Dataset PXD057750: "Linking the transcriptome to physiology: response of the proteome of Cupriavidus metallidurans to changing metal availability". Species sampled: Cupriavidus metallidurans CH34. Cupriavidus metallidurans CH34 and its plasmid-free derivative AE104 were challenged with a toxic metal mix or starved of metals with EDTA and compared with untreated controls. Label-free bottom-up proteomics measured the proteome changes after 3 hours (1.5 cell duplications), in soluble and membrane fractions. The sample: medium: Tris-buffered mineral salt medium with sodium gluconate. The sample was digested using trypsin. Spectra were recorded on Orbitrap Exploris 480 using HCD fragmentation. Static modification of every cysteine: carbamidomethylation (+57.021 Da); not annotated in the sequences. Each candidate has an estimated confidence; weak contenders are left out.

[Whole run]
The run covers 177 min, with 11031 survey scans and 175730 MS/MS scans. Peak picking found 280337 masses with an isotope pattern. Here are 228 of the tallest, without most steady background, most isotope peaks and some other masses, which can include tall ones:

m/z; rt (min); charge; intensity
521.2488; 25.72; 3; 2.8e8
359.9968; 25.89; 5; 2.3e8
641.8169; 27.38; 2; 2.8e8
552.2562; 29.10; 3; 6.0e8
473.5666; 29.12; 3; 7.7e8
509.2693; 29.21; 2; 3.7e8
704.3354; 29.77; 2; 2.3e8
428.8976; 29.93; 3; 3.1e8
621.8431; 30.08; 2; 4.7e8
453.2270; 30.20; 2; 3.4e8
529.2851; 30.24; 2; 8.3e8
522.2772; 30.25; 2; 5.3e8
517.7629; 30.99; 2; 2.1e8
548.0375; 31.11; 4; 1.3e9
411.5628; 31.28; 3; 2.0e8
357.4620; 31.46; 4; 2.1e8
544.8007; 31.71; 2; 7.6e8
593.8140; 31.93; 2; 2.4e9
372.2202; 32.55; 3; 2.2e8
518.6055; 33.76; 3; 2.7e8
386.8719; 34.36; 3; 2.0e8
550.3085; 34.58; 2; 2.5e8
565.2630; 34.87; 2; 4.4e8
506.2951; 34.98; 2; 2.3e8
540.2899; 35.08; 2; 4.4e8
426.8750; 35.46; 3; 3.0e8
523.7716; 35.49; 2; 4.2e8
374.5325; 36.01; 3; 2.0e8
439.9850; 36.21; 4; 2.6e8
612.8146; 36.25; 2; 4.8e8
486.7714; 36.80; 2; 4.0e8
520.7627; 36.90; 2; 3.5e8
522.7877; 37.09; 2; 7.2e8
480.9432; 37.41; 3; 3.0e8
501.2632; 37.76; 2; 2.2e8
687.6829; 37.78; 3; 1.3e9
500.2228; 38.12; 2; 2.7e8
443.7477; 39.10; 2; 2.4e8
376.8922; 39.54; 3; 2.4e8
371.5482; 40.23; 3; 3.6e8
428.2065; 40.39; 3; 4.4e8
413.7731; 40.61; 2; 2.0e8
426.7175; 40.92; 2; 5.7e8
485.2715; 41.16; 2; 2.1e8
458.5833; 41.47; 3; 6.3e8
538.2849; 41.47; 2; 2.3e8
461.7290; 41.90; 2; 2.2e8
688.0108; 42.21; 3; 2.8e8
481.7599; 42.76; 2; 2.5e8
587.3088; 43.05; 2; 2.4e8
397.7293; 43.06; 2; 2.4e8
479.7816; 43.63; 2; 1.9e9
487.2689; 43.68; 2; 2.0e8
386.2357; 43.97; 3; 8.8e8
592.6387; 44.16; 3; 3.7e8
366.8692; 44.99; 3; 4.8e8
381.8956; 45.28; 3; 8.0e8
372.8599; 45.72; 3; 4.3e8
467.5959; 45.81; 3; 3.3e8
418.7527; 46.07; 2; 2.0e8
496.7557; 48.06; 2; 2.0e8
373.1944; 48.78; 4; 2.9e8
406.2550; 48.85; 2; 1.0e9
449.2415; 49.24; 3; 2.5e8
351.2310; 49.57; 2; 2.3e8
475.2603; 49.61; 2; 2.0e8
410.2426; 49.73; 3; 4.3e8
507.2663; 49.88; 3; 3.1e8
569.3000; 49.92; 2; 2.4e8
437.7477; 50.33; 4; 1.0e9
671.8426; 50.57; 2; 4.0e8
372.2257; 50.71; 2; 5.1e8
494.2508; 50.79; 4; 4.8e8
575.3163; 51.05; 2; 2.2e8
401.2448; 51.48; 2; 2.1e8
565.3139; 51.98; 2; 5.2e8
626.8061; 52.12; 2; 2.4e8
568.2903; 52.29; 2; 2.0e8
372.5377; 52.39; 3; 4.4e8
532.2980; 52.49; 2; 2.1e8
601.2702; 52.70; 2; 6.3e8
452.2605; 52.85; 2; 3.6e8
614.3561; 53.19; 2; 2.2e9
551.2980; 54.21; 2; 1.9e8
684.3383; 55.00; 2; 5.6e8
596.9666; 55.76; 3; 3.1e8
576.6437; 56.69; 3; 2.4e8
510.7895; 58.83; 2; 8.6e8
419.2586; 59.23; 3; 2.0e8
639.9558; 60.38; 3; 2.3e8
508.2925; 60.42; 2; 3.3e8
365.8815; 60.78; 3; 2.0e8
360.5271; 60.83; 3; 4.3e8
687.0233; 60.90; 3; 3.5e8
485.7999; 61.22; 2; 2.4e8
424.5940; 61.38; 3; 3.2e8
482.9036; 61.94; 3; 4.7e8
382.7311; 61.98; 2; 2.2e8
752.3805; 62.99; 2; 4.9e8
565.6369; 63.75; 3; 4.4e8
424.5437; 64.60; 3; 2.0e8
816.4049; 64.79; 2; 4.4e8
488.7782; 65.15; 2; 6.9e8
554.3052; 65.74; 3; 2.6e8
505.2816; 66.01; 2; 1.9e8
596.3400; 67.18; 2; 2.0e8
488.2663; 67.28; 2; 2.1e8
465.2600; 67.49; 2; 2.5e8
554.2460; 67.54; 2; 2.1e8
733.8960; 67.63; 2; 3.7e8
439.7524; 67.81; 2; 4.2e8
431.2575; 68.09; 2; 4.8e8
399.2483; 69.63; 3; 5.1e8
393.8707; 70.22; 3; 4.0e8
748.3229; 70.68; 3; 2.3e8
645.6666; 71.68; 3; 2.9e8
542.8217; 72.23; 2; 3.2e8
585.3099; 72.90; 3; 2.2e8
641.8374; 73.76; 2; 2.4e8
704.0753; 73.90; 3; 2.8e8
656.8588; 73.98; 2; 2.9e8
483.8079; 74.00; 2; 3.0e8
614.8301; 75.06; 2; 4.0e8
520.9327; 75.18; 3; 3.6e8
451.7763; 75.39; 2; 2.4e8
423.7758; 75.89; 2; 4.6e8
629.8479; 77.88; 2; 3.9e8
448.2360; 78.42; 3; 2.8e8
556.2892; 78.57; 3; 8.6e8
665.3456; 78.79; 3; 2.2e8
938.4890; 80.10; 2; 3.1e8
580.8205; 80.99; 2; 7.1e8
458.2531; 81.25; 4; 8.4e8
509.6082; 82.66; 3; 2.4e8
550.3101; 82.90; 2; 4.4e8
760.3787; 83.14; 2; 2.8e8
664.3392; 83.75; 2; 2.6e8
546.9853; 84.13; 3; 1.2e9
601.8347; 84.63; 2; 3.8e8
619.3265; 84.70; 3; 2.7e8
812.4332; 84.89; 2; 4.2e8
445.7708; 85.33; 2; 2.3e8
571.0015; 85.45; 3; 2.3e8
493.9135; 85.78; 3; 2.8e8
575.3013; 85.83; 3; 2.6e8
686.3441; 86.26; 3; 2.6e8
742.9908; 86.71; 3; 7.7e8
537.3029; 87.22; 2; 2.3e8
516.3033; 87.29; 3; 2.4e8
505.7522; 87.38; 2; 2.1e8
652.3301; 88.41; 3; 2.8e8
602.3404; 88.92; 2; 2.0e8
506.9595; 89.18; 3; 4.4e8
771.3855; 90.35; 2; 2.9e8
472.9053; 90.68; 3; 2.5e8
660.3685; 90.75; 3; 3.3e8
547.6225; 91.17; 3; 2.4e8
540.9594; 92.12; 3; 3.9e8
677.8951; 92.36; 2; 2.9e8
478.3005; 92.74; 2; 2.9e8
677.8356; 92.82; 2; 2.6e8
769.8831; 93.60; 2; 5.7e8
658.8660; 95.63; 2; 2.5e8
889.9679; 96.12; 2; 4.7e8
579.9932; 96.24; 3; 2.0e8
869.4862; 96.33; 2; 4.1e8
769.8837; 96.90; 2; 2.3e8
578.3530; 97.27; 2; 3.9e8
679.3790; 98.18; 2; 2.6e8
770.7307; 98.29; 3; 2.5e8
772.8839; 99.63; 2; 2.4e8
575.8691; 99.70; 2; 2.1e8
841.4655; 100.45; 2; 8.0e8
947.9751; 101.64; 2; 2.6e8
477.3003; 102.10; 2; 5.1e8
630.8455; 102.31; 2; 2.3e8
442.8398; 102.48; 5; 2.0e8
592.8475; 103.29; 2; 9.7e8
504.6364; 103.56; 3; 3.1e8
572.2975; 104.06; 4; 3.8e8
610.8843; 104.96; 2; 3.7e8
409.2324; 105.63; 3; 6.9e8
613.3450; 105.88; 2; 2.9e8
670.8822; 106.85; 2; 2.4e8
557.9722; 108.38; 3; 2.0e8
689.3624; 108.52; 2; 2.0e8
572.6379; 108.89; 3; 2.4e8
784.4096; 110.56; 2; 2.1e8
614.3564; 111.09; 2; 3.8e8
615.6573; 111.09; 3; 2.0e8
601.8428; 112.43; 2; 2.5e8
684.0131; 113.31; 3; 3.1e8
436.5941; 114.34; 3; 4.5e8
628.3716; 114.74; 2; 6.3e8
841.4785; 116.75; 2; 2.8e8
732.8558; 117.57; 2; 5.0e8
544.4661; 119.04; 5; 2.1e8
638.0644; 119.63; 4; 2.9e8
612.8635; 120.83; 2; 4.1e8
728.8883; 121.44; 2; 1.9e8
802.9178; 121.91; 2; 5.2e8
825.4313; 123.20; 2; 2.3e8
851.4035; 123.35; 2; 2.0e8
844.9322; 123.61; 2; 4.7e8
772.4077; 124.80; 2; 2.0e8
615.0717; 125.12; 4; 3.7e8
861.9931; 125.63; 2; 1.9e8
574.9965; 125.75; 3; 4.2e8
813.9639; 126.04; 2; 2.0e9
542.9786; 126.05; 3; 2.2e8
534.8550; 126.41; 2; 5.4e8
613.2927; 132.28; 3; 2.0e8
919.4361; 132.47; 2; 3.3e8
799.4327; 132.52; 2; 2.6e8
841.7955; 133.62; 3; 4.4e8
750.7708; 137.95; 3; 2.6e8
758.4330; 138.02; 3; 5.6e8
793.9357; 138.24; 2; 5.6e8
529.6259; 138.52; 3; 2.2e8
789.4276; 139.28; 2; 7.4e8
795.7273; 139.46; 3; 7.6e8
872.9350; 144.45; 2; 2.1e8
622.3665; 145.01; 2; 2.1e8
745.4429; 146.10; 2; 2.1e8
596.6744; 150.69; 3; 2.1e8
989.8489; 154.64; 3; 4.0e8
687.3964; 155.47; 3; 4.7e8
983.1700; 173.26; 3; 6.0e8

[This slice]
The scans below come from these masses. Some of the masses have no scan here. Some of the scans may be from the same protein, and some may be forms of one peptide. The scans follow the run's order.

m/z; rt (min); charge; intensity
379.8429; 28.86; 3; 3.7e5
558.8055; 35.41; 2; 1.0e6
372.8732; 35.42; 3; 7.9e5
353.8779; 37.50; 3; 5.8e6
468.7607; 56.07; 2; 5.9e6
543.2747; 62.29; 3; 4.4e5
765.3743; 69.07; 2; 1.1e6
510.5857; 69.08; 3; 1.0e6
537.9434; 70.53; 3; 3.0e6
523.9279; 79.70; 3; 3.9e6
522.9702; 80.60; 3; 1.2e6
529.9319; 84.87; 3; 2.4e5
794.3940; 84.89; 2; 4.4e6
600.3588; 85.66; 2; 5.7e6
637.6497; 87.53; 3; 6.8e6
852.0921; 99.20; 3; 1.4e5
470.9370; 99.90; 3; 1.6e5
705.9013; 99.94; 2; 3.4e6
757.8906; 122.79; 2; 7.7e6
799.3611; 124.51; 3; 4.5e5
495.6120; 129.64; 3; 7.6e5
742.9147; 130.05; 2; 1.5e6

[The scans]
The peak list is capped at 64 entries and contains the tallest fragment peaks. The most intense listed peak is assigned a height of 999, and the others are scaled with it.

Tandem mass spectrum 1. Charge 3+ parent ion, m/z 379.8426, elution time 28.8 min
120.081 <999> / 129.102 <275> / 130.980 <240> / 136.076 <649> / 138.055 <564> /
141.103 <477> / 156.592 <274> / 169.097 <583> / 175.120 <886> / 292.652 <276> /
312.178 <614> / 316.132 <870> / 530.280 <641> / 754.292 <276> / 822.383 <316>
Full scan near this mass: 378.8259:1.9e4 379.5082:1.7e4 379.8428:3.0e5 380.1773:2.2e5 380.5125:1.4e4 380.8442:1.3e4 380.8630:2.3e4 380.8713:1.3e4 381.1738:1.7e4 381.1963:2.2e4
Possible sequences: {"PAM[Oxidation]YEAFHR": 0.99}
Annotated peaks:
ion	m/z
imm. F	120.081
y1	175.120
b3	316.132
imm. Y	136.076
y4	530.280
y2	312.178
b2	169.097
a2	141.103
y6	822.383
y2²⁺	156.592

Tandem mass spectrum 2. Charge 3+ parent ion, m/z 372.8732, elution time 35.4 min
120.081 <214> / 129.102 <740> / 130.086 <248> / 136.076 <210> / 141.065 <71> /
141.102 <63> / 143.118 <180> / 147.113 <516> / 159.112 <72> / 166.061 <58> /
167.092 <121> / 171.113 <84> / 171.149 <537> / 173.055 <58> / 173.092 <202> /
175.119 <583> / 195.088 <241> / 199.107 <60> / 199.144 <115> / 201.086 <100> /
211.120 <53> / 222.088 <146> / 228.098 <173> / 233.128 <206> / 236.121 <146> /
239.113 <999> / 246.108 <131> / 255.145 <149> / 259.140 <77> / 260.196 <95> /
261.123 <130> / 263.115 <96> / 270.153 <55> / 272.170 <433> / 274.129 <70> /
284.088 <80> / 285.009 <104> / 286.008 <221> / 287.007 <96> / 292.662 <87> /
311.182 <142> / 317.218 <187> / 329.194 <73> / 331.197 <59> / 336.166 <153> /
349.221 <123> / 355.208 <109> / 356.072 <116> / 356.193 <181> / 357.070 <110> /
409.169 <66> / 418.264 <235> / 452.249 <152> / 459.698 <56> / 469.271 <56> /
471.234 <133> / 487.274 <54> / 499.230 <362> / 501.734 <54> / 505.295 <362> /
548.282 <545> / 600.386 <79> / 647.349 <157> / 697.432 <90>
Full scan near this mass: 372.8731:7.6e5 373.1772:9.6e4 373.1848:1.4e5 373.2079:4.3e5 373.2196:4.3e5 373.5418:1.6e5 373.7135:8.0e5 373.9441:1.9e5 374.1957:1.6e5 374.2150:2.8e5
Possible sequences: {"THPYISTGLK": 0.99}
Annotated peaks:
ion	m/z
b2	239.113
y1-H2O	129.102
y1	147.113
b4	499.230
y5	505.295
y1-NH3	130.086
y4	418.264
imm. Y	136.076
y3	317.218
STG-H2O internal	228.098
b3	336.166
a4	471.234
STG internal	246.108
y2	260.196
y3²⁺	159.112
a2	211.120

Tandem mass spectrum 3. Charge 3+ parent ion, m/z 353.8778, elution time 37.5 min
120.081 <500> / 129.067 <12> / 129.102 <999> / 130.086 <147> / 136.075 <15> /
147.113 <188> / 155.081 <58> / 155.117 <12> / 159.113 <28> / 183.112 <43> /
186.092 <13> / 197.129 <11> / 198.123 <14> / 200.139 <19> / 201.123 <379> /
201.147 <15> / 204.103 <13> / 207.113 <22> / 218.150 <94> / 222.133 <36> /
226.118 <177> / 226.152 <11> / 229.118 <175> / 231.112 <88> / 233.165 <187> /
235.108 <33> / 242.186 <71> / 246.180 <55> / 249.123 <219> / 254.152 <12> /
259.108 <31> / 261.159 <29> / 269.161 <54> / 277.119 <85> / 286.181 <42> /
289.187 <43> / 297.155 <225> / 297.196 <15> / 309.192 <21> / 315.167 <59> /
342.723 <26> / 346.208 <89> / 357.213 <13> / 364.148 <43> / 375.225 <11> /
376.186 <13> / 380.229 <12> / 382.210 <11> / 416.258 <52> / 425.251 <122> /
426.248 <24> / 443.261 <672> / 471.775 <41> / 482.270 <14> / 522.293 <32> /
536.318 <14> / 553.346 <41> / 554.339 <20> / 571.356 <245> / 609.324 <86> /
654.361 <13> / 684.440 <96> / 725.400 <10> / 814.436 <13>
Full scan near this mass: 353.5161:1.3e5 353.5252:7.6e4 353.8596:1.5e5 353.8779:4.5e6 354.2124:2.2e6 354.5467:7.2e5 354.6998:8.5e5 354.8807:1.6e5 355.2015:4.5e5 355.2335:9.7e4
Possible sequences: {"VEFLKPGAAK": 0.99}
Annotated peaks:
ion	m/z
y1-H2O	129.102
y5	443.261
imm. F	120.081
a2	201.123
y6	571.356
PGAA internal	297.155
EF-CO internal	249.123
y1	147.113
FL-CO internal	233.165
PGA internal	226.118
b2	229.118
y1-NH3	130.086
y7	684.440
y2	218.150
y4	346.208
EF internal	277.119
LK internal	242.186
PG internal	155.081
y8²⁺	416.258
y3	289.187
y6²⁺	286.181
y9-H2O²⁺	471.775
y5²⁺	222.133
EF-H2O internal	259.108
FL internal	261.159
y7²⁺	342.723
y2-H2O	200.139
b3	376.186
GA internal	129.067

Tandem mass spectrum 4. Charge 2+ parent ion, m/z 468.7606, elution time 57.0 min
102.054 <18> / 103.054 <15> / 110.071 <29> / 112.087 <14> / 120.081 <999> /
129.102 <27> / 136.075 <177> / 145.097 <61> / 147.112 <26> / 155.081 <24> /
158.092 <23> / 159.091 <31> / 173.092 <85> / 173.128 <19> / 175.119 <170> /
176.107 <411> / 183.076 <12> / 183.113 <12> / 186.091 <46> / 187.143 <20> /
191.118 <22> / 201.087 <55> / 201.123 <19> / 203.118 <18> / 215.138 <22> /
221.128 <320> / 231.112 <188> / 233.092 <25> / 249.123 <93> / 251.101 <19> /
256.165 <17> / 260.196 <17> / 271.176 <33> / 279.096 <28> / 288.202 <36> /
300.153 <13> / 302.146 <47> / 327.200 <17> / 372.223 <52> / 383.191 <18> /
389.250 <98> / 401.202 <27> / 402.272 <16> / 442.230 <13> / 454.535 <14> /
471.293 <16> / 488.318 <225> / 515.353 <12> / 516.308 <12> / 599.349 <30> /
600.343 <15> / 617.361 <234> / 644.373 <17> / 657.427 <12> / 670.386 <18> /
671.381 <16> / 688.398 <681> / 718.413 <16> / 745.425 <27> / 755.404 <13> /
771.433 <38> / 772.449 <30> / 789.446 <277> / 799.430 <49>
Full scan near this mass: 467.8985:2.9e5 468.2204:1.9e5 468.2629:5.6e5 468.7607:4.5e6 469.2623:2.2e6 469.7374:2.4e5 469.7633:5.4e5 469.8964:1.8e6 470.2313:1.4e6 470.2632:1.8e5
Possible sequences: {"FATTLIDR": 0.98}
Annotated peaks:
ion	m/z
imm. F	120.081
y7	789.446
y5	617.361
y1	175.119
b3-H2O	302.146
y7-H2O	771.433
y5-H2O	599.349
y1-NH3	158.092
a2	191.118
y6	718.413
imm. R-NH3	112.087
y4	516.308

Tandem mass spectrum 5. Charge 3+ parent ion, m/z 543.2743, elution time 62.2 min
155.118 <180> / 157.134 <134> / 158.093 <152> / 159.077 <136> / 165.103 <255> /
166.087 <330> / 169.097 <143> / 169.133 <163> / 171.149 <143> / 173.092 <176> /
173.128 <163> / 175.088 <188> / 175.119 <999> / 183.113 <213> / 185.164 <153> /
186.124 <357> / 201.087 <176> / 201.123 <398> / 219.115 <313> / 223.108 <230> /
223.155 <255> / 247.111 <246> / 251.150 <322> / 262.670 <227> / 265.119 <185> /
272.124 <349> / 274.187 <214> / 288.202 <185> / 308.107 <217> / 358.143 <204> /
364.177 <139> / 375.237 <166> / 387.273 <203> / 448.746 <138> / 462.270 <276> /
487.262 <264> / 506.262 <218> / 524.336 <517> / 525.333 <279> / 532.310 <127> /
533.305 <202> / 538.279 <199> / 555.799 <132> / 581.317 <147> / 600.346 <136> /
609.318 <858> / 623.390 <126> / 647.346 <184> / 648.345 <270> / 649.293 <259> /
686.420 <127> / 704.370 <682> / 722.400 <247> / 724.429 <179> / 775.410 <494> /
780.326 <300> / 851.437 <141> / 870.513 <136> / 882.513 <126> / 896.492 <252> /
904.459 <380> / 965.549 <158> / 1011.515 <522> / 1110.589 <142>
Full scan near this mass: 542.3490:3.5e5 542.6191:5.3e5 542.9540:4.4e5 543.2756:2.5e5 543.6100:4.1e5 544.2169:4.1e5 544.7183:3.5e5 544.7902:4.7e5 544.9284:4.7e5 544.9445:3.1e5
Possible sequences: {"AAEVM[Oxidation]VDGDTVHLVR": 0.99}
Annotated peaks:
ion	m/z
y1	175.119
y9	1011.515
y4	524.336
b3	272.124
y8	896.492
y4²⁺	262.670
y9²⁺	506.262
y2	274.187
y3	387.273
y1-NH3	158.093
y10	1110.589
y8²⁺	448.746
y10²⁺	555.799
y5	623.390
Apparently also in the isolation window: HIMVGAIEAGNASSIR [z=3] - b2 251.150, y2 288.202, y3 375.237, y5 533.305, b5 538.279, b6 609.318, y6 647.346, y7 704.370, b7 722.400, y8 775.410

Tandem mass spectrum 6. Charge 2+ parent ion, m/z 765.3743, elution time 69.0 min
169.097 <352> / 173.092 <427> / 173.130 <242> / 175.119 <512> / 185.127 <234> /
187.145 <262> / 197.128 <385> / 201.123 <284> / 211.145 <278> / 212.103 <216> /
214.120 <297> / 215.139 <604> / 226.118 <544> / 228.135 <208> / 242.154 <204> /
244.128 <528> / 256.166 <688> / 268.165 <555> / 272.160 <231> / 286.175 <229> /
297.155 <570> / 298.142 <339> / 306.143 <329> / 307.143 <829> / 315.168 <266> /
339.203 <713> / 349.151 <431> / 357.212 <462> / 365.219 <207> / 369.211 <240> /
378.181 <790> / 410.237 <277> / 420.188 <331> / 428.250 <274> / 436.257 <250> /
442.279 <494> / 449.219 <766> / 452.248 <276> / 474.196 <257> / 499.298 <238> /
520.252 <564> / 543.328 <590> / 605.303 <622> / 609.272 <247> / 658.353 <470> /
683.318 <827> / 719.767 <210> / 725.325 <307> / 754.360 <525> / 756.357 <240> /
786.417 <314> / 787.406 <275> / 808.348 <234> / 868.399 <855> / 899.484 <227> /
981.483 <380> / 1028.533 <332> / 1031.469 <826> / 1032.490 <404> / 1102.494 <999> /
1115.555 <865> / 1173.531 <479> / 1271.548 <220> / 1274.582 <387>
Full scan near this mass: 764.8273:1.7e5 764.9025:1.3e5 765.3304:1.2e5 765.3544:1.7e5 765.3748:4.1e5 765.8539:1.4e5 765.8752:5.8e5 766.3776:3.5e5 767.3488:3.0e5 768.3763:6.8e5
Possible sequences: {"AALTAAYNAYAAACK": 0.99}
Annotated peaks:
ion	m/z
y10	1102.494
y8	868.399
y2	307.143
y6	683.318
y9	1031.469
y3	378.181
y4	449.219
b4-H2O	339.203
b3	256.166
y5	520.252
ALT-H2O internal	268.165
TAA-H2O internal	226.118
TAA internal	244.128
y7	754.360
y11	1173.531
b4	357.212
AYN internal	349.151
y12	1274.582
AAYN internal	420.188
AAY internal	306.143
AAA internal	214.120
b5-H2O	410.237
b5	428.250
ALT internal	286.175

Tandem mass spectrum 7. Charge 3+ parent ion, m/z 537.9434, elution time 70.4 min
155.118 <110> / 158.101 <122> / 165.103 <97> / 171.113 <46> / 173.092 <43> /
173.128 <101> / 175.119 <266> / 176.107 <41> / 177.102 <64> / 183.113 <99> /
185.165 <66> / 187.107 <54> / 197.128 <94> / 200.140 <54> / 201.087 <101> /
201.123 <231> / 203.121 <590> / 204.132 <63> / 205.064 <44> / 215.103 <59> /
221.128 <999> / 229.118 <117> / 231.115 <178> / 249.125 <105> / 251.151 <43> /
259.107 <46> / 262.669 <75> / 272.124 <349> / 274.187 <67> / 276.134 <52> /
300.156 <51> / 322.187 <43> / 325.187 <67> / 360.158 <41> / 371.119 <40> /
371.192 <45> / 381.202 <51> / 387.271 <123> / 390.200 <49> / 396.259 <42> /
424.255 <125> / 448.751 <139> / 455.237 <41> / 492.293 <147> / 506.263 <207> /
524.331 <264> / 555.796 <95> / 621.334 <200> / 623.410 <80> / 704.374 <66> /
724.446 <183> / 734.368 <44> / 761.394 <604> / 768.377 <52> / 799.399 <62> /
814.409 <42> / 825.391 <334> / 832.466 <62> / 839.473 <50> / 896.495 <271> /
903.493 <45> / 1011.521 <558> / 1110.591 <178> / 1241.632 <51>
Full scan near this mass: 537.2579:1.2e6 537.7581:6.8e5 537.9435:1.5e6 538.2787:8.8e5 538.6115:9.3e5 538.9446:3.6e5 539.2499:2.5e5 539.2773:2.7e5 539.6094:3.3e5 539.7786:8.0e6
Relative to scan 5, the neutral mass is about 15.99 Da lighter. Recurring here: that scan's y4, y4²⁺, y8, y8²⁺, y9, y9²⁺, y10 and y10²⁺.
Possible sequences: {"AAEVMVDGDTVHLVR": 0.99}
Annotated peaks:
ion	m/z
y9	1011.521
b3	272.124
y8	896.495
y1	175.119
y4	524.331
y9²⁺	506.263
y6	724.446
y10	1110.591
y8²⁺	448.751
y3	387.271
y10²⁺	555.796
y4²⁺	262.669
y2	274.187
AEV internal	300.156
y11	1241.632
y7	839.473
b4	371.192
EVM internal	360.158

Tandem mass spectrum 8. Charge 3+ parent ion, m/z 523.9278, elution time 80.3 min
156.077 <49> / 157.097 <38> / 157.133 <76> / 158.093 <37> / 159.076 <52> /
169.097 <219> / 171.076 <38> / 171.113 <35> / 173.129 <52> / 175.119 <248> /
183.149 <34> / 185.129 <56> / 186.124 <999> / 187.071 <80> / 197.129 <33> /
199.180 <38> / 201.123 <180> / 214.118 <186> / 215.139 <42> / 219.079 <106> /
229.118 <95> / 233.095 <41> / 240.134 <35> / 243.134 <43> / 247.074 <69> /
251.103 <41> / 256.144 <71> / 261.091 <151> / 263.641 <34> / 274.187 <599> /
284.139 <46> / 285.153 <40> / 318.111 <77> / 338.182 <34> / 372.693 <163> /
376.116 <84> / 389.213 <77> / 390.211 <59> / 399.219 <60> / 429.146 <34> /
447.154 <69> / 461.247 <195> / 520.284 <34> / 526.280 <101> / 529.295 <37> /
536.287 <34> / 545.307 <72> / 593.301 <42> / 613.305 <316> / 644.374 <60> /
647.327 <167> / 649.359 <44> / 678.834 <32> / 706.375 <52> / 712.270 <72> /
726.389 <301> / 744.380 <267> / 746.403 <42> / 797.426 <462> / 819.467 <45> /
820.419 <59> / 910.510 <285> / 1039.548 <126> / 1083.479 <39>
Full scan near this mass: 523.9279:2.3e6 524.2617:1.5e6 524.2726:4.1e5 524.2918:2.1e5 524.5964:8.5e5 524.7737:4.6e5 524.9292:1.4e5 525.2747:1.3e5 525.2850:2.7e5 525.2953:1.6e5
Possible sequences: {"NVADMELALSHDVR": 0.99}
Annotated peaks:
ion	m/z
a2	186.124
y2	274.187
y7	797.426
y5	613.305
y6	726.389
y8	910.510
y1	175.119
b2	214.118
LS internal	201.123
ME internal	261.091
y9	1039.548
DM-CO internal	219.079
y4	526.280
DME internal	376.116
AD internal	187.071
ADM internal	318.111
y3	389.213
LA-CO internal	157.133
DM internal	247.074
ADME internal	447.154
y7²⁺	399.219
y7-H2O²⁺	390.211
LA internal	185.129
AD-CO internal	159.076
LS-CO internal	173.129
EL internal	243.134
EL-CO internal	215.139
ME-CO internal	233.095
b3	285.153
y1-NH3	158.093
VA internal	171.113
y9²⁺	520.284
LSH internal	338.182
y4²⁺	263.641
y12²⁺	678.834

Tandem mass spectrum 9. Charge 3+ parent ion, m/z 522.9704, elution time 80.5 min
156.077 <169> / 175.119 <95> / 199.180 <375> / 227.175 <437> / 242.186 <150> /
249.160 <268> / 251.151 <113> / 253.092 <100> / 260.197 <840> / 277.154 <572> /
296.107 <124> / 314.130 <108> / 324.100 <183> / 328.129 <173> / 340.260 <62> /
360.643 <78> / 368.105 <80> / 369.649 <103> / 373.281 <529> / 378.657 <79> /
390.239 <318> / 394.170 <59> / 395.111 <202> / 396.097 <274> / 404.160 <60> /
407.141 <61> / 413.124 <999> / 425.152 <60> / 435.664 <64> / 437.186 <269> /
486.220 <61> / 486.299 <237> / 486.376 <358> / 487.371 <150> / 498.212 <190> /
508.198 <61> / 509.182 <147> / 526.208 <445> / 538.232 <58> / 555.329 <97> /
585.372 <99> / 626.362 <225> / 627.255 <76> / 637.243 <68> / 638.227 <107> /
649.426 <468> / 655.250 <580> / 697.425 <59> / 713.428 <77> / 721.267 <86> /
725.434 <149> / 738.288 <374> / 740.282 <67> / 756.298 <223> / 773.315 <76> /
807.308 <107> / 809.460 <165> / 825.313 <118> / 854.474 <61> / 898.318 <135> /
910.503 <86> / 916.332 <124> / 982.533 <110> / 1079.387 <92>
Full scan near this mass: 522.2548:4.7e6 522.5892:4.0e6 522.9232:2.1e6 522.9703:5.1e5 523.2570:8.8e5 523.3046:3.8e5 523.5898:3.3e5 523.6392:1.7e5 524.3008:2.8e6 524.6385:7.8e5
Possible sequences: {"RDGILAVEQVPLTR": 0.90}
Annotated peaks:
ion	m/z
y4	486.299
b6	626.362
b3-H2O²⁺	156.077
b7	725.434
b9	982.533
y5	585.372
b5	555.329
y1	175.119
y6	713.428
b8	854.474
Apparently also in the isolation window: CDHLETCYLLLK [z=3] - y2 260.197, y3 373.281, b3 413.124, b4 526.208, y5 649.426, b5 655.250, b6 756.298, y6 809.460, y7 910.503, b7 916.332, b8 1079.387

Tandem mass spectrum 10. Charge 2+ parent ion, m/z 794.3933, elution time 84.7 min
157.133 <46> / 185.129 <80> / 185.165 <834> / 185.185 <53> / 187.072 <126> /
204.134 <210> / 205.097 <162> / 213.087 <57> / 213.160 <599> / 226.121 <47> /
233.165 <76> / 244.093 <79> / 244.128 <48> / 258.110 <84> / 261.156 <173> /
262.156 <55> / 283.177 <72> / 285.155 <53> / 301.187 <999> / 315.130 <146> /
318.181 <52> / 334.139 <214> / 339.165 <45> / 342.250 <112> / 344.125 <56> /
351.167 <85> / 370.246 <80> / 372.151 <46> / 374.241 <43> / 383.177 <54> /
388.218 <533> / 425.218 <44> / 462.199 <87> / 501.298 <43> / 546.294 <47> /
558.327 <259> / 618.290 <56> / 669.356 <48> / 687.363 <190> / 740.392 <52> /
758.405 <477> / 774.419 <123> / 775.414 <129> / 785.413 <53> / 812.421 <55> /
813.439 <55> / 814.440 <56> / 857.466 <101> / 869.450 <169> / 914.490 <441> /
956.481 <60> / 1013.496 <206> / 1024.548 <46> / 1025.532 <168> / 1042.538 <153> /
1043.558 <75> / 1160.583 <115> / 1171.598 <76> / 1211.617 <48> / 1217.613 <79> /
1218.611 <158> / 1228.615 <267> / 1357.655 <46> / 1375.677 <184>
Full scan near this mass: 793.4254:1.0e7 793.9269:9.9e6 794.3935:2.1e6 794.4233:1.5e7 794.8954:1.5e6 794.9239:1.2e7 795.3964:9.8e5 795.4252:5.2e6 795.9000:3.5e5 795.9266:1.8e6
Possible sequences: {"IADQFGSPTFVYSR": 0.90}
Annotated peaks:
ion	m/z
y9	1013.496
y7	869.450
y10	1160.583
b2	185.129
y8	956.481
y2	262.156
a2	157.133
y3	425.218

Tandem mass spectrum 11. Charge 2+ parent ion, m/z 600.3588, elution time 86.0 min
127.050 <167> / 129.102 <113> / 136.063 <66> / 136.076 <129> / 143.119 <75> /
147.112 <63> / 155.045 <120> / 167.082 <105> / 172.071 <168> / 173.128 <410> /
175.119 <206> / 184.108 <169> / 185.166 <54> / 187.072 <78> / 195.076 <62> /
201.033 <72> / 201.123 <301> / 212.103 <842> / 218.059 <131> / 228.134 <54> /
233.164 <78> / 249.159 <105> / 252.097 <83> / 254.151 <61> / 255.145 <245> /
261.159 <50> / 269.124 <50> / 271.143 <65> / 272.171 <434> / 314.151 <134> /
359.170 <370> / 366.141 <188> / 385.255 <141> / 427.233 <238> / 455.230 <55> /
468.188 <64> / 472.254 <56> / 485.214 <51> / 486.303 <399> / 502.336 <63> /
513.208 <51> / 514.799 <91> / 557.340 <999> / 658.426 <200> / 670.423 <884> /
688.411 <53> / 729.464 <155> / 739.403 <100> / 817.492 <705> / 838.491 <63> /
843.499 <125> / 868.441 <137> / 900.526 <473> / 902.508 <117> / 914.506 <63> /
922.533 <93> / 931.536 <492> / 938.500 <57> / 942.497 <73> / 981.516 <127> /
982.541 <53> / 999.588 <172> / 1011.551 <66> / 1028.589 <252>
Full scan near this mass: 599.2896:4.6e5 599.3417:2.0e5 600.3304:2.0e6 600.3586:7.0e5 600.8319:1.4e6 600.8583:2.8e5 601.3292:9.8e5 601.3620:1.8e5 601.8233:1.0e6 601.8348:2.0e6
Possible sequences: {"SLVGNAGVLLTR": 0.99}
Annotated peaks:
ion	m/z
y9	900.526
a2	173.128
b2	201.123
y1	175.119
y6	658.426
y10	999.588
y7	729.464
y8	843.499
y4	502.336

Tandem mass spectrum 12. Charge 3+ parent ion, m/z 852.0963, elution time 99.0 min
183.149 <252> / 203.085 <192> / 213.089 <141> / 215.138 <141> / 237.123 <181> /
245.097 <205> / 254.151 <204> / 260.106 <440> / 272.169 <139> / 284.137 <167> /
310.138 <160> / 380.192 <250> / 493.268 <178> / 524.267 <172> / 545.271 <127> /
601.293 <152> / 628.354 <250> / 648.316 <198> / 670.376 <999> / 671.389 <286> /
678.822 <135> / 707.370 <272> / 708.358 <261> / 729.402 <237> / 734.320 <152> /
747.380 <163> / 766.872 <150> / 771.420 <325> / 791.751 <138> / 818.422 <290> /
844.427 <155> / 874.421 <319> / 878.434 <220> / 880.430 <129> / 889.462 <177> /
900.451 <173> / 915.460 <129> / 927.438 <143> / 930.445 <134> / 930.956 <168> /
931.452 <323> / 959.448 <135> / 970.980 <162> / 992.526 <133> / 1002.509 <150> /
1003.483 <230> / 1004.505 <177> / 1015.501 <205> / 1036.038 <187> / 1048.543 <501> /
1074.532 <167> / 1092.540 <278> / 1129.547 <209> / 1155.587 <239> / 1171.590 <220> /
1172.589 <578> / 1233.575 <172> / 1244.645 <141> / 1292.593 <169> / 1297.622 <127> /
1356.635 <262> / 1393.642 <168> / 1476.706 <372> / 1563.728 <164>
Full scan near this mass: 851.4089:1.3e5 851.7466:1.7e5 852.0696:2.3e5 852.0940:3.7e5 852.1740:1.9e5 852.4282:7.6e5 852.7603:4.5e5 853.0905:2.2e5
Possible sequences: {"LEHIDVGGGLGITYNDETPPDITK": 0.99}
Annotated peaks:
ion	m/z
y6	670.376
b11	1048.543
y7	771.420
b6	707.370
b3	380.192
b9	878.434
y10	1129.547
y9	1015.501
b4	493.268
y8	900.451
PPDIT internal	524.267
y11	1292.593
y12	1393.642
y14	1563.728
PPD internal	310.138
b13-H2O	1244.645
a2	215.138
y18-H2O²⁺	915.460

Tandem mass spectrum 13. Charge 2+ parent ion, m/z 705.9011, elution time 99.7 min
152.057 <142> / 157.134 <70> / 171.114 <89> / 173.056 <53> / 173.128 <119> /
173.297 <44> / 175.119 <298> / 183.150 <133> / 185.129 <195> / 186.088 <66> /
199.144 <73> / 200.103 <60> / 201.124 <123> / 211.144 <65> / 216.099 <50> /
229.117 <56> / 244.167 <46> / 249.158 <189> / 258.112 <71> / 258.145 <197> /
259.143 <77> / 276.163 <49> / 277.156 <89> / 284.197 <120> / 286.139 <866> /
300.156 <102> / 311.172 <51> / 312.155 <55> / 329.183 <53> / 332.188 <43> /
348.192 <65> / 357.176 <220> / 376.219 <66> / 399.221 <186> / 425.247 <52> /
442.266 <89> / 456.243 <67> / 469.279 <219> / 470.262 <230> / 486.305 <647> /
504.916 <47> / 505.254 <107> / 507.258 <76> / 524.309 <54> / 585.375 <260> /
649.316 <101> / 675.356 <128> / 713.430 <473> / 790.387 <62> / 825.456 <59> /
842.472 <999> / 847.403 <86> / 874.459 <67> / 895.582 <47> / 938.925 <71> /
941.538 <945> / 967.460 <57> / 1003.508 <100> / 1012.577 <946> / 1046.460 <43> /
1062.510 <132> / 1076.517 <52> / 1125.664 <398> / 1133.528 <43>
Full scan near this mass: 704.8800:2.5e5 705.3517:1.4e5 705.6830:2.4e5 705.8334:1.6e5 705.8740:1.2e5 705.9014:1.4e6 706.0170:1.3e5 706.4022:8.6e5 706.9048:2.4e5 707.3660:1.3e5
Compared with scan 9, the neutral mass is about 156.10 Da lighter. Recurring here: scan 9's y1, y4, y5 and y6. Shifted by that mass: scan 9's b5 to 399.221 (b4 here), b6 to 470.262 (b5 here).
Possible sequences: {"DGILAVEQVPLTR": 0.99}
Annotated peaks:
ion	m/z
y7	842.472
y9	1012.577
y8	941.538
b3	286.139
y4	486.305
y6	713.430
y10	1125.664
y1	175.119
y5	585.375
b5	470.262
VEQ internal	357.176
y4-NH3	469.279
a3	258.145
LA internal	185.129
b4	399.221
PL-CO internal	183.150
VE-CO internal	201.124
GIL internal	284.197
AVE internal	300.156
a5	442.266
GI internal	171.114
y2-NH3	259.143
LA-CO internal	157.134
VEQV internal	456.243
PL internal	211.144
y7-NH3	825.456
VE internal	229.117
b2	173.056
y2	276.163

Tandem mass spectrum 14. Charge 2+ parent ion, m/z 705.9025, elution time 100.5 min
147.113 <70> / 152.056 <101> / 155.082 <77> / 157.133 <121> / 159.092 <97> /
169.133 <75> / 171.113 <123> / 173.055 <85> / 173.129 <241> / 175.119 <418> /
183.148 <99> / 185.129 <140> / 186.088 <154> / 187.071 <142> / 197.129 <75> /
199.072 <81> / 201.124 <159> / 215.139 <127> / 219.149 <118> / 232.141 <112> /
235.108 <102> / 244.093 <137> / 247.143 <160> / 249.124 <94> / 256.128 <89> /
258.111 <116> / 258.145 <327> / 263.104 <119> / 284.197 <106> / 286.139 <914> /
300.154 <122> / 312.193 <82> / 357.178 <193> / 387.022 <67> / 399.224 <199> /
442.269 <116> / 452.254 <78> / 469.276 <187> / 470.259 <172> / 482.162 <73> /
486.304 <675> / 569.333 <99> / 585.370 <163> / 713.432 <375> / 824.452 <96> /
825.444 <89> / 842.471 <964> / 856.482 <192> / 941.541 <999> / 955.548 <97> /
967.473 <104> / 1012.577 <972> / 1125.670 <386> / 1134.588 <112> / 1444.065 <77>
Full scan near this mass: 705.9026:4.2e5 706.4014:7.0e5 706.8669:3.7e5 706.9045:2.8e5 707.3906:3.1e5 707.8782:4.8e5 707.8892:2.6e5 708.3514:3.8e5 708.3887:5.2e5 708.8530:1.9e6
Same precursor as scan 13. Shared peaks include that scan's y1, y4, y5, y6, y7, y8, y9 and y10.
Possible sequences: {"DGILAVEQVPLTR": 0.99}
Annotated peaks:
ion	m/z
y8	941.541
y9	1012.577
y7	842.471
b3	286.139
y4	486.304
y1	175.119
y10	1125.670
y6	713.432
a3	258.145
b4	399.224
VEQ internal	357.178
y4-NH3	469.276
b5	470.259
y5	585.370
LA internal	185.129
LT internal	215.139
GI internal	171.113
AVE internal	300.154
LA-CO internal	157.133
a5	442.269
GIL internal	284.197
b6	569.333
y7-H2O	824.452
y7-NH3	825.444
b2	173.055
PLT internal	312.193
b5-H2O	452.254
VP-CO internal	169.133
VP internal	197.129

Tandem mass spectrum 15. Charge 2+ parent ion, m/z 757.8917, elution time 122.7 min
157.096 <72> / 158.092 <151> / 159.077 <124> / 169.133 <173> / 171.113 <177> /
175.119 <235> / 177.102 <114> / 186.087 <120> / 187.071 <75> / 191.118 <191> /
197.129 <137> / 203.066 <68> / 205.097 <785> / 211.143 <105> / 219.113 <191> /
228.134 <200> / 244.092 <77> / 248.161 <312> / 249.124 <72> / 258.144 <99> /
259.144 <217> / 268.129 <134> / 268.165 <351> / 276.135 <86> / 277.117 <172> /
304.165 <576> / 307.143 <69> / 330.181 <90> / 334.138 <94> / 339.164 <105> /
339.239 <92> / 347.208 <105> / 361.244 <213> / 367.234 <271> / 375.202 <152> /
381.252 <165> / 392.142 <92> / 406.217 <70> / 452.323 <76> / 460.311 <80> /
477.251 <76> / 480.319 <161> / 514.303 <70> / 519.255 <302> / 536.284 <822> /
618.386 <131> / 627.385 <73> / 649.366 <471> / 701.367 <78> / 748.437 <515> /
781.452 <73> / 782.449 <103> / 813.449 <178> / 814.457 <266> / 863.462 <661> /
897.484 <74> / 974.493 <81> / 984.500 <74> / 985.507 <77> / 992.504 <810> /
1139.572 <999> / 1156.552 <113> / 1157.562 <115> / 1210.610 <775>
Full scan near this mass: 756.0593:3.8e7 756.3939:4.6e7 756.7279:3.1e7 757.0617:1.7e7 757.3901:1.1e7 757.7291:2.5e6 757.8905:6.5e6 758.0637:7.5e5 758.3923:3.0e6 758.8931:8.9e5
Possible sequences: {"FGVAFEDVLPTYR picked at isotope +1": 0.99}
Annotated peaks:
ion	m/z
y9	1139.572
y4	536.284
y8	992.504
b2	205.097
y10	1210.610
y7	863.462
b3	304.165
y6	748.437
y5	649.366
y4-NH3	519.255
y1	175.119
GVA internal	228.134
AF-CO internal	191.118
AF internal	219.113
VA internal	171.113
FE internal	277.117
b4	375.202
y1-NH3	158.092
a2	177.102
a4	347.208
LP internal	211.143
FED internal	392.142
y8-H2O	974.493
FE-CO internal	249.124
GV internal	157.096

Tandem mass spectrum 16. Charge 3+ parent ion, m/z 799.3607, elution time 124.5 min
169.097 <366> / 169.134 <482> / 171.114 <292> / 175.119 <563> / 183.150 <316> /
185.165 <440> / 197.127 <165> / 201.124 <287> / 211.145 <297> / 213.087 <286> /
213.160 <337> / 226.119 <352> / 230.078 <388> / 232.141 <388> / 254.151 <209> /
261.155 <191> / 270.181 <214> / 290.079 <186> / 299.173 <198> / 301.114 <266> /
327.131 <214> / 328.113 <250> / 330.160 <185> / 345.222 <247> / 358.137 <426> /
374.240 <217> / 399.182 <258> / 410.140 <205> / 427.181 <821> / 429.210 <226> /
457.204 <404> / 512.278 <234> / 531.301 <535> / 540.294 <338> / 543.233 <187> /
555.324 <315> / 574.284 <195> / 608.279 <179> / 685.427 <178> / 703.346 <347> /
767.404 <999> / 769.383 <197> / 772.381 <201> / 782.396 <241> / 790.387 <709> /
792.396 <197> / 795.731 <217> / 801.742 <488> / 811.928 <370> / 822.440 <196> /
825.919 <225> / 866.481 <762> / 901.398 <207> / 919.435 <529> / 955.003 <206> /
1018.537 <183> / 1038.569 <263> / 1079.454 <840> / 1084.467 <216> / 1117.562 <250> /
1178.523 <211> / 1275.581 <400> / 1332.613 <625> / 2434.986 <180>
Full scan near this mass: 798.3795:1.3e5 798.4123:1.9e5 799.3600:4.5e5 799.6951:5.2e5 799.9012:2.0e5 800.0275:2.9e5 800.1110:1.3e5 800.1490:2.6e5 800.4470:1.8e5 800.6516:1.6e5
Possible sequences: {"NDAGVMYDVVGPVCESGDWLGR": 0.99}
Annotated peaks:
ion	m/z
y9	1079.454
y7	790.387
y12	1332.613
y1	175.119
y4	531.301
y8	919.435
b4	358.137
b5	457.204
y11	1275.581
b2	230.078
y2	232.141
y6	703.346
b3	301.114
y3	345.222
a5	429.210
y10	1178.523
VGP internal	254.151
MYD internal	410.140
y7-H2O	772.381

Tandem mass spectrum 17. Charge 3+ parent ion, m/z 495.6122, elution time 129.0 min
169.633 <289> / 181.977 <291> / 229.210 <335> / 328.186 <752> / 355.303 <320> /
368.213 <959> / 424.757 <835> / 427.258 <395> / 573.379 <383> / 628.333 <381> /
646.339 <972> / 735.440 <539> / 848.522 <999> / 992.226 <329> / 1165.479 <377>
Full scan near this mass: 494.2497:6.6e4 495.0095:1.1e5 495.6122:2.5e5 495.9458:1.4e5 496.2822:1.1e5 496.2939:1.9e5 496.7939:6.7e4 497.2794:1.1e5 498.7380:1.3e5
Possible sequences: {"VLDVVEALEAEGIK": 0.60}
Annotated peaks:
ion	m/z
y6	646.339
b3	328.186
b4	427.258
y6-H2O	628.333

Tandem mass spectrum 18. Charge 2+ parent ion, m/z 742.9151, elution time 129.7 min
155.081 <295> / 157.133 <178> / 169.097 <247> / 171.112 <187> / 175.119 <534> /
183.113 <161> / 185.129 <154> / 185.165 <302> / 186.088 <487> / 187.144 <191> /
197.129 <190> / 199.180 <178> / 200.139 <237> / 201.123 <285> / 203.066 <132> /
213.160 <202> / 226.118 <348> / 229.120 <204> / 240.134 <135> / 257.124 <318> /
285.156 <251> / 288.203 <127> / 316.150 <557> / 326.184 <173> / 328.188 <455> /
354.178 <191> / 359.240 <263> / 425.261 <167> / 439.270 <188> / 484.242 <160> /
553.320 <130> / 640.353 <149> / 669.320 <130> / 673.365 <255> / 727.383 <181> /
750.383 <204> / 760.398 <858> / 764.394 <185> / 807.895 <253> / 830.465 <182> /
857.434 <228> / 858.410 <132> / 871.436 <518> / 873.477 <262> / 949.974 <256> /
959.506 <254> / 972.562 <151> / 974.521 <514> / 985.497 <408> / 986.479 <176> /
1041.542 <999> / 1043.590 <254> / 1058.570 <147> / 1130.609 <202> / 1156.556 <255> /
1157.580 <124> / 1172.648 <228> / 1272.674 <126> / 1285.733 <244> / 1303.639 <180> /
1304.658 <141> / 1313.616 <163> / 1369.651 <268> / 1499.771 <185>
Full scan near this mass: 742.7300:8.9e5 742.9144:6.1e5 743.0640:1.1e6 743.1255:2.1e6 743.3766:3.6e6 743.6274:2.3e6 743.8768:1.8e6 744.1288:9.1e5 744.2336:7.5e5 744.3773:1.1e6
Possible sequences: {"VLDVVEALEAEGIK": 0.90}
Annotated peaks:
ion	m/z
y10-NH3	1041.542
b3	328.188
a2	185.165
y9	959.506
b2	213.160
y8	830.465
y10	1058.570
y12	1272.674
Apparently also in the isolation window: VANLDDNLGALGVTLSAQDLAR [z=3] - b2 171.112, y1 175.119, b3 285.156, y3 359.240, y6 673.365, y7 760.398, y8 873.477

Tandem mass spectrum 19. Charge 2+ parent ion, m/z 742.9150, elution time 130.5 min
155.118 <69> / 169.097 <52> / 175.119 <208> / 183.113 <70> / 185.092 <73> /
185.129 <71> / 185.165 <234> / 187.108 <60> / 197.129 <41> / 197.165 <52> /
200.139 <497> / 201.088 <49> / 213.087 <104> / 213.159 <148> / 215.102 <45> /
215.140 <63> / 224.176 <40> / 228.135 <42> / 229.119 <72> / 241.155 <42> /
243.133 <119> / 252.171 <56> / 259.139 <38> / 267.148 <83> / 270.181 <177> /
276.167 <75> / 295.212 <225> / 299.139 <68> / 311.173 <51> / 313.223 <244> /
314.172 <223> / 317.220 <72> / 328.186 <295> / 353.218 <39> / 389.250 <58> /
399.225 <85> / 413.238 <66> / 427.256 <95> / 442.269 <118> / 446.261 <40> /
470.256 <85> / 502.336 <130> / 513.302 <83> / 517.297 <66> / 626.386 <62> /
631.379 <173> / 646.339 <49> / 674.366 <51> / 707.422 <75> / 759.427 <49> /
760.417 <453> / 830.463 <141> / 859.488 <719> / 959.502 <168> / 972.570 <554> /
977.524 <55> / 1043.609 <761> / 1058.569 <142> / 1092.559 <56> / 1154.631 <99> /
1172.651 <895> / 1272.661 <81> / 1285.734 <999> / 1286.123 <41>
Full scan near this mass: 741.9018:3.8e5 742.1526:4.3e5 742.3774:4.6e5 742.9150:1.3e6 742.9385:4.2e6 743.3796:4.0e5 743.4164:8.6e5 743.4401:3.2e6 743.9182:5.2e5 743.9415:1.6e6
The same precursor as scan 18. Recurring here: that scan's b2, b3, y8, y9, y10 and y12.
Possible sequences: {"VLDVVEALEAEGIK": 0.99}
Annotated peaks:
ion	m/z
b3	328.186
a2	185.165
y9	959.502
b2	213.159
y10	1058.569
y8	830.463
b4	427.256
y12	1272.661
y3	317.220
y5	517.297
y6	646.339
y7	759.427
y4	446.261
Apparently also in the isolation window: AKLEALVEELITR [z=2] - y1 175.119, b2 200.139, y2 276.167, b3 313.223, y3 389.250, b4 442.269, y4 502.336, b5 513.302, b6 626.386, y5 631.379, y6 760.417, y7 859.488, y8 972.570, y9 1043.609, y10 1172.651, y11 1285.734

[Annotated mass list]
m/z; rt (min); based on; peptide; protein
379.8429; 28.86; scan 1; PAM[Oxidation]YEAFHR; lysA2
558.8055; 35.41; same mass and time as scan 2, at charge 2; THPYISTGLK; lysA2
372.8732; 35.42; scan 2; THPYISTGLK; lysA2
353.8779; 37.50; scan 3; VEFLKPGAAK; lysA2
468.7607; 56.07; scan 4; FATTLIDR; lysA2
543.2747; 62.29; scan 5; AAEVM[Oxidation]VDGDTVHLVR; lysA2
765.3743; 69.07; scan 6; AALTAAYNAYAAACK; lysA2
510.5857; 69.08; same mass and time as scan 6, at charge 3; AALTAAYNAYAAACK; lysA2
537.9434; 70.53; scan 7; AAEVMVDGDTVHLVR; lysA2
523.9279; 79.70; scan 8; NVADMELALSHDVR; lysA2
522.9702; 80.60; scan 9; RDGILAVEQVPLTR; lysA2
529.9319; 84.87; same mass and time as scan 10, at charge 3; IADQFGSPTFVYSR; lysA2
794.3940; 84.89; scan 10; IADQFGSPTFVYSR; lysA2
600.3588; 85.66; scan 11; SLVGNAGVLLTR; lysA2
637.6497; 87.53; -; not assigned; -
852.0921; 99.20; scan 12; LEHIDVGGGLGITYNDETPPDITK; lysA2
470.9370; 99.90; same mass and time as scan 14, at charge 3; DGILAVEQVPLTR; lysA2
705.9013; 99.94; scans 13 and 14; DGILAVEQVPLTR; lysA2
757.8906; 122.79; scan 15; FGVAFEDVLPTYR picked at isotope +1; lysA2
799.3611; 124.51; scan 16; NDAGVMYDVVGPVCESGDWLGR; lysA2
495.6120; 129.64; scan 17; VLDVVEALEAEGIK (uncertain); lysA2, if the peptide is right
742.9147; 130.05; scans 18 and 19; VLDVVEALEAEGIK; lysA2

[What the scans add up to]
- Scans 1, 2, 3, 4, 5, 6, 7, 8, 9, 10, 11, 12, 13, 14, 15, 16, 18 and 19: 15 peptides of Diaminopimelate decarboxylase (lysA2, Q1LI78). These scans cover residues 8-50, 108-121, 159-168, 172-184, 218-263, 281-302, 317-325, 333-354 and 388-402 of its 419 residues. Scan 17 may belong here too.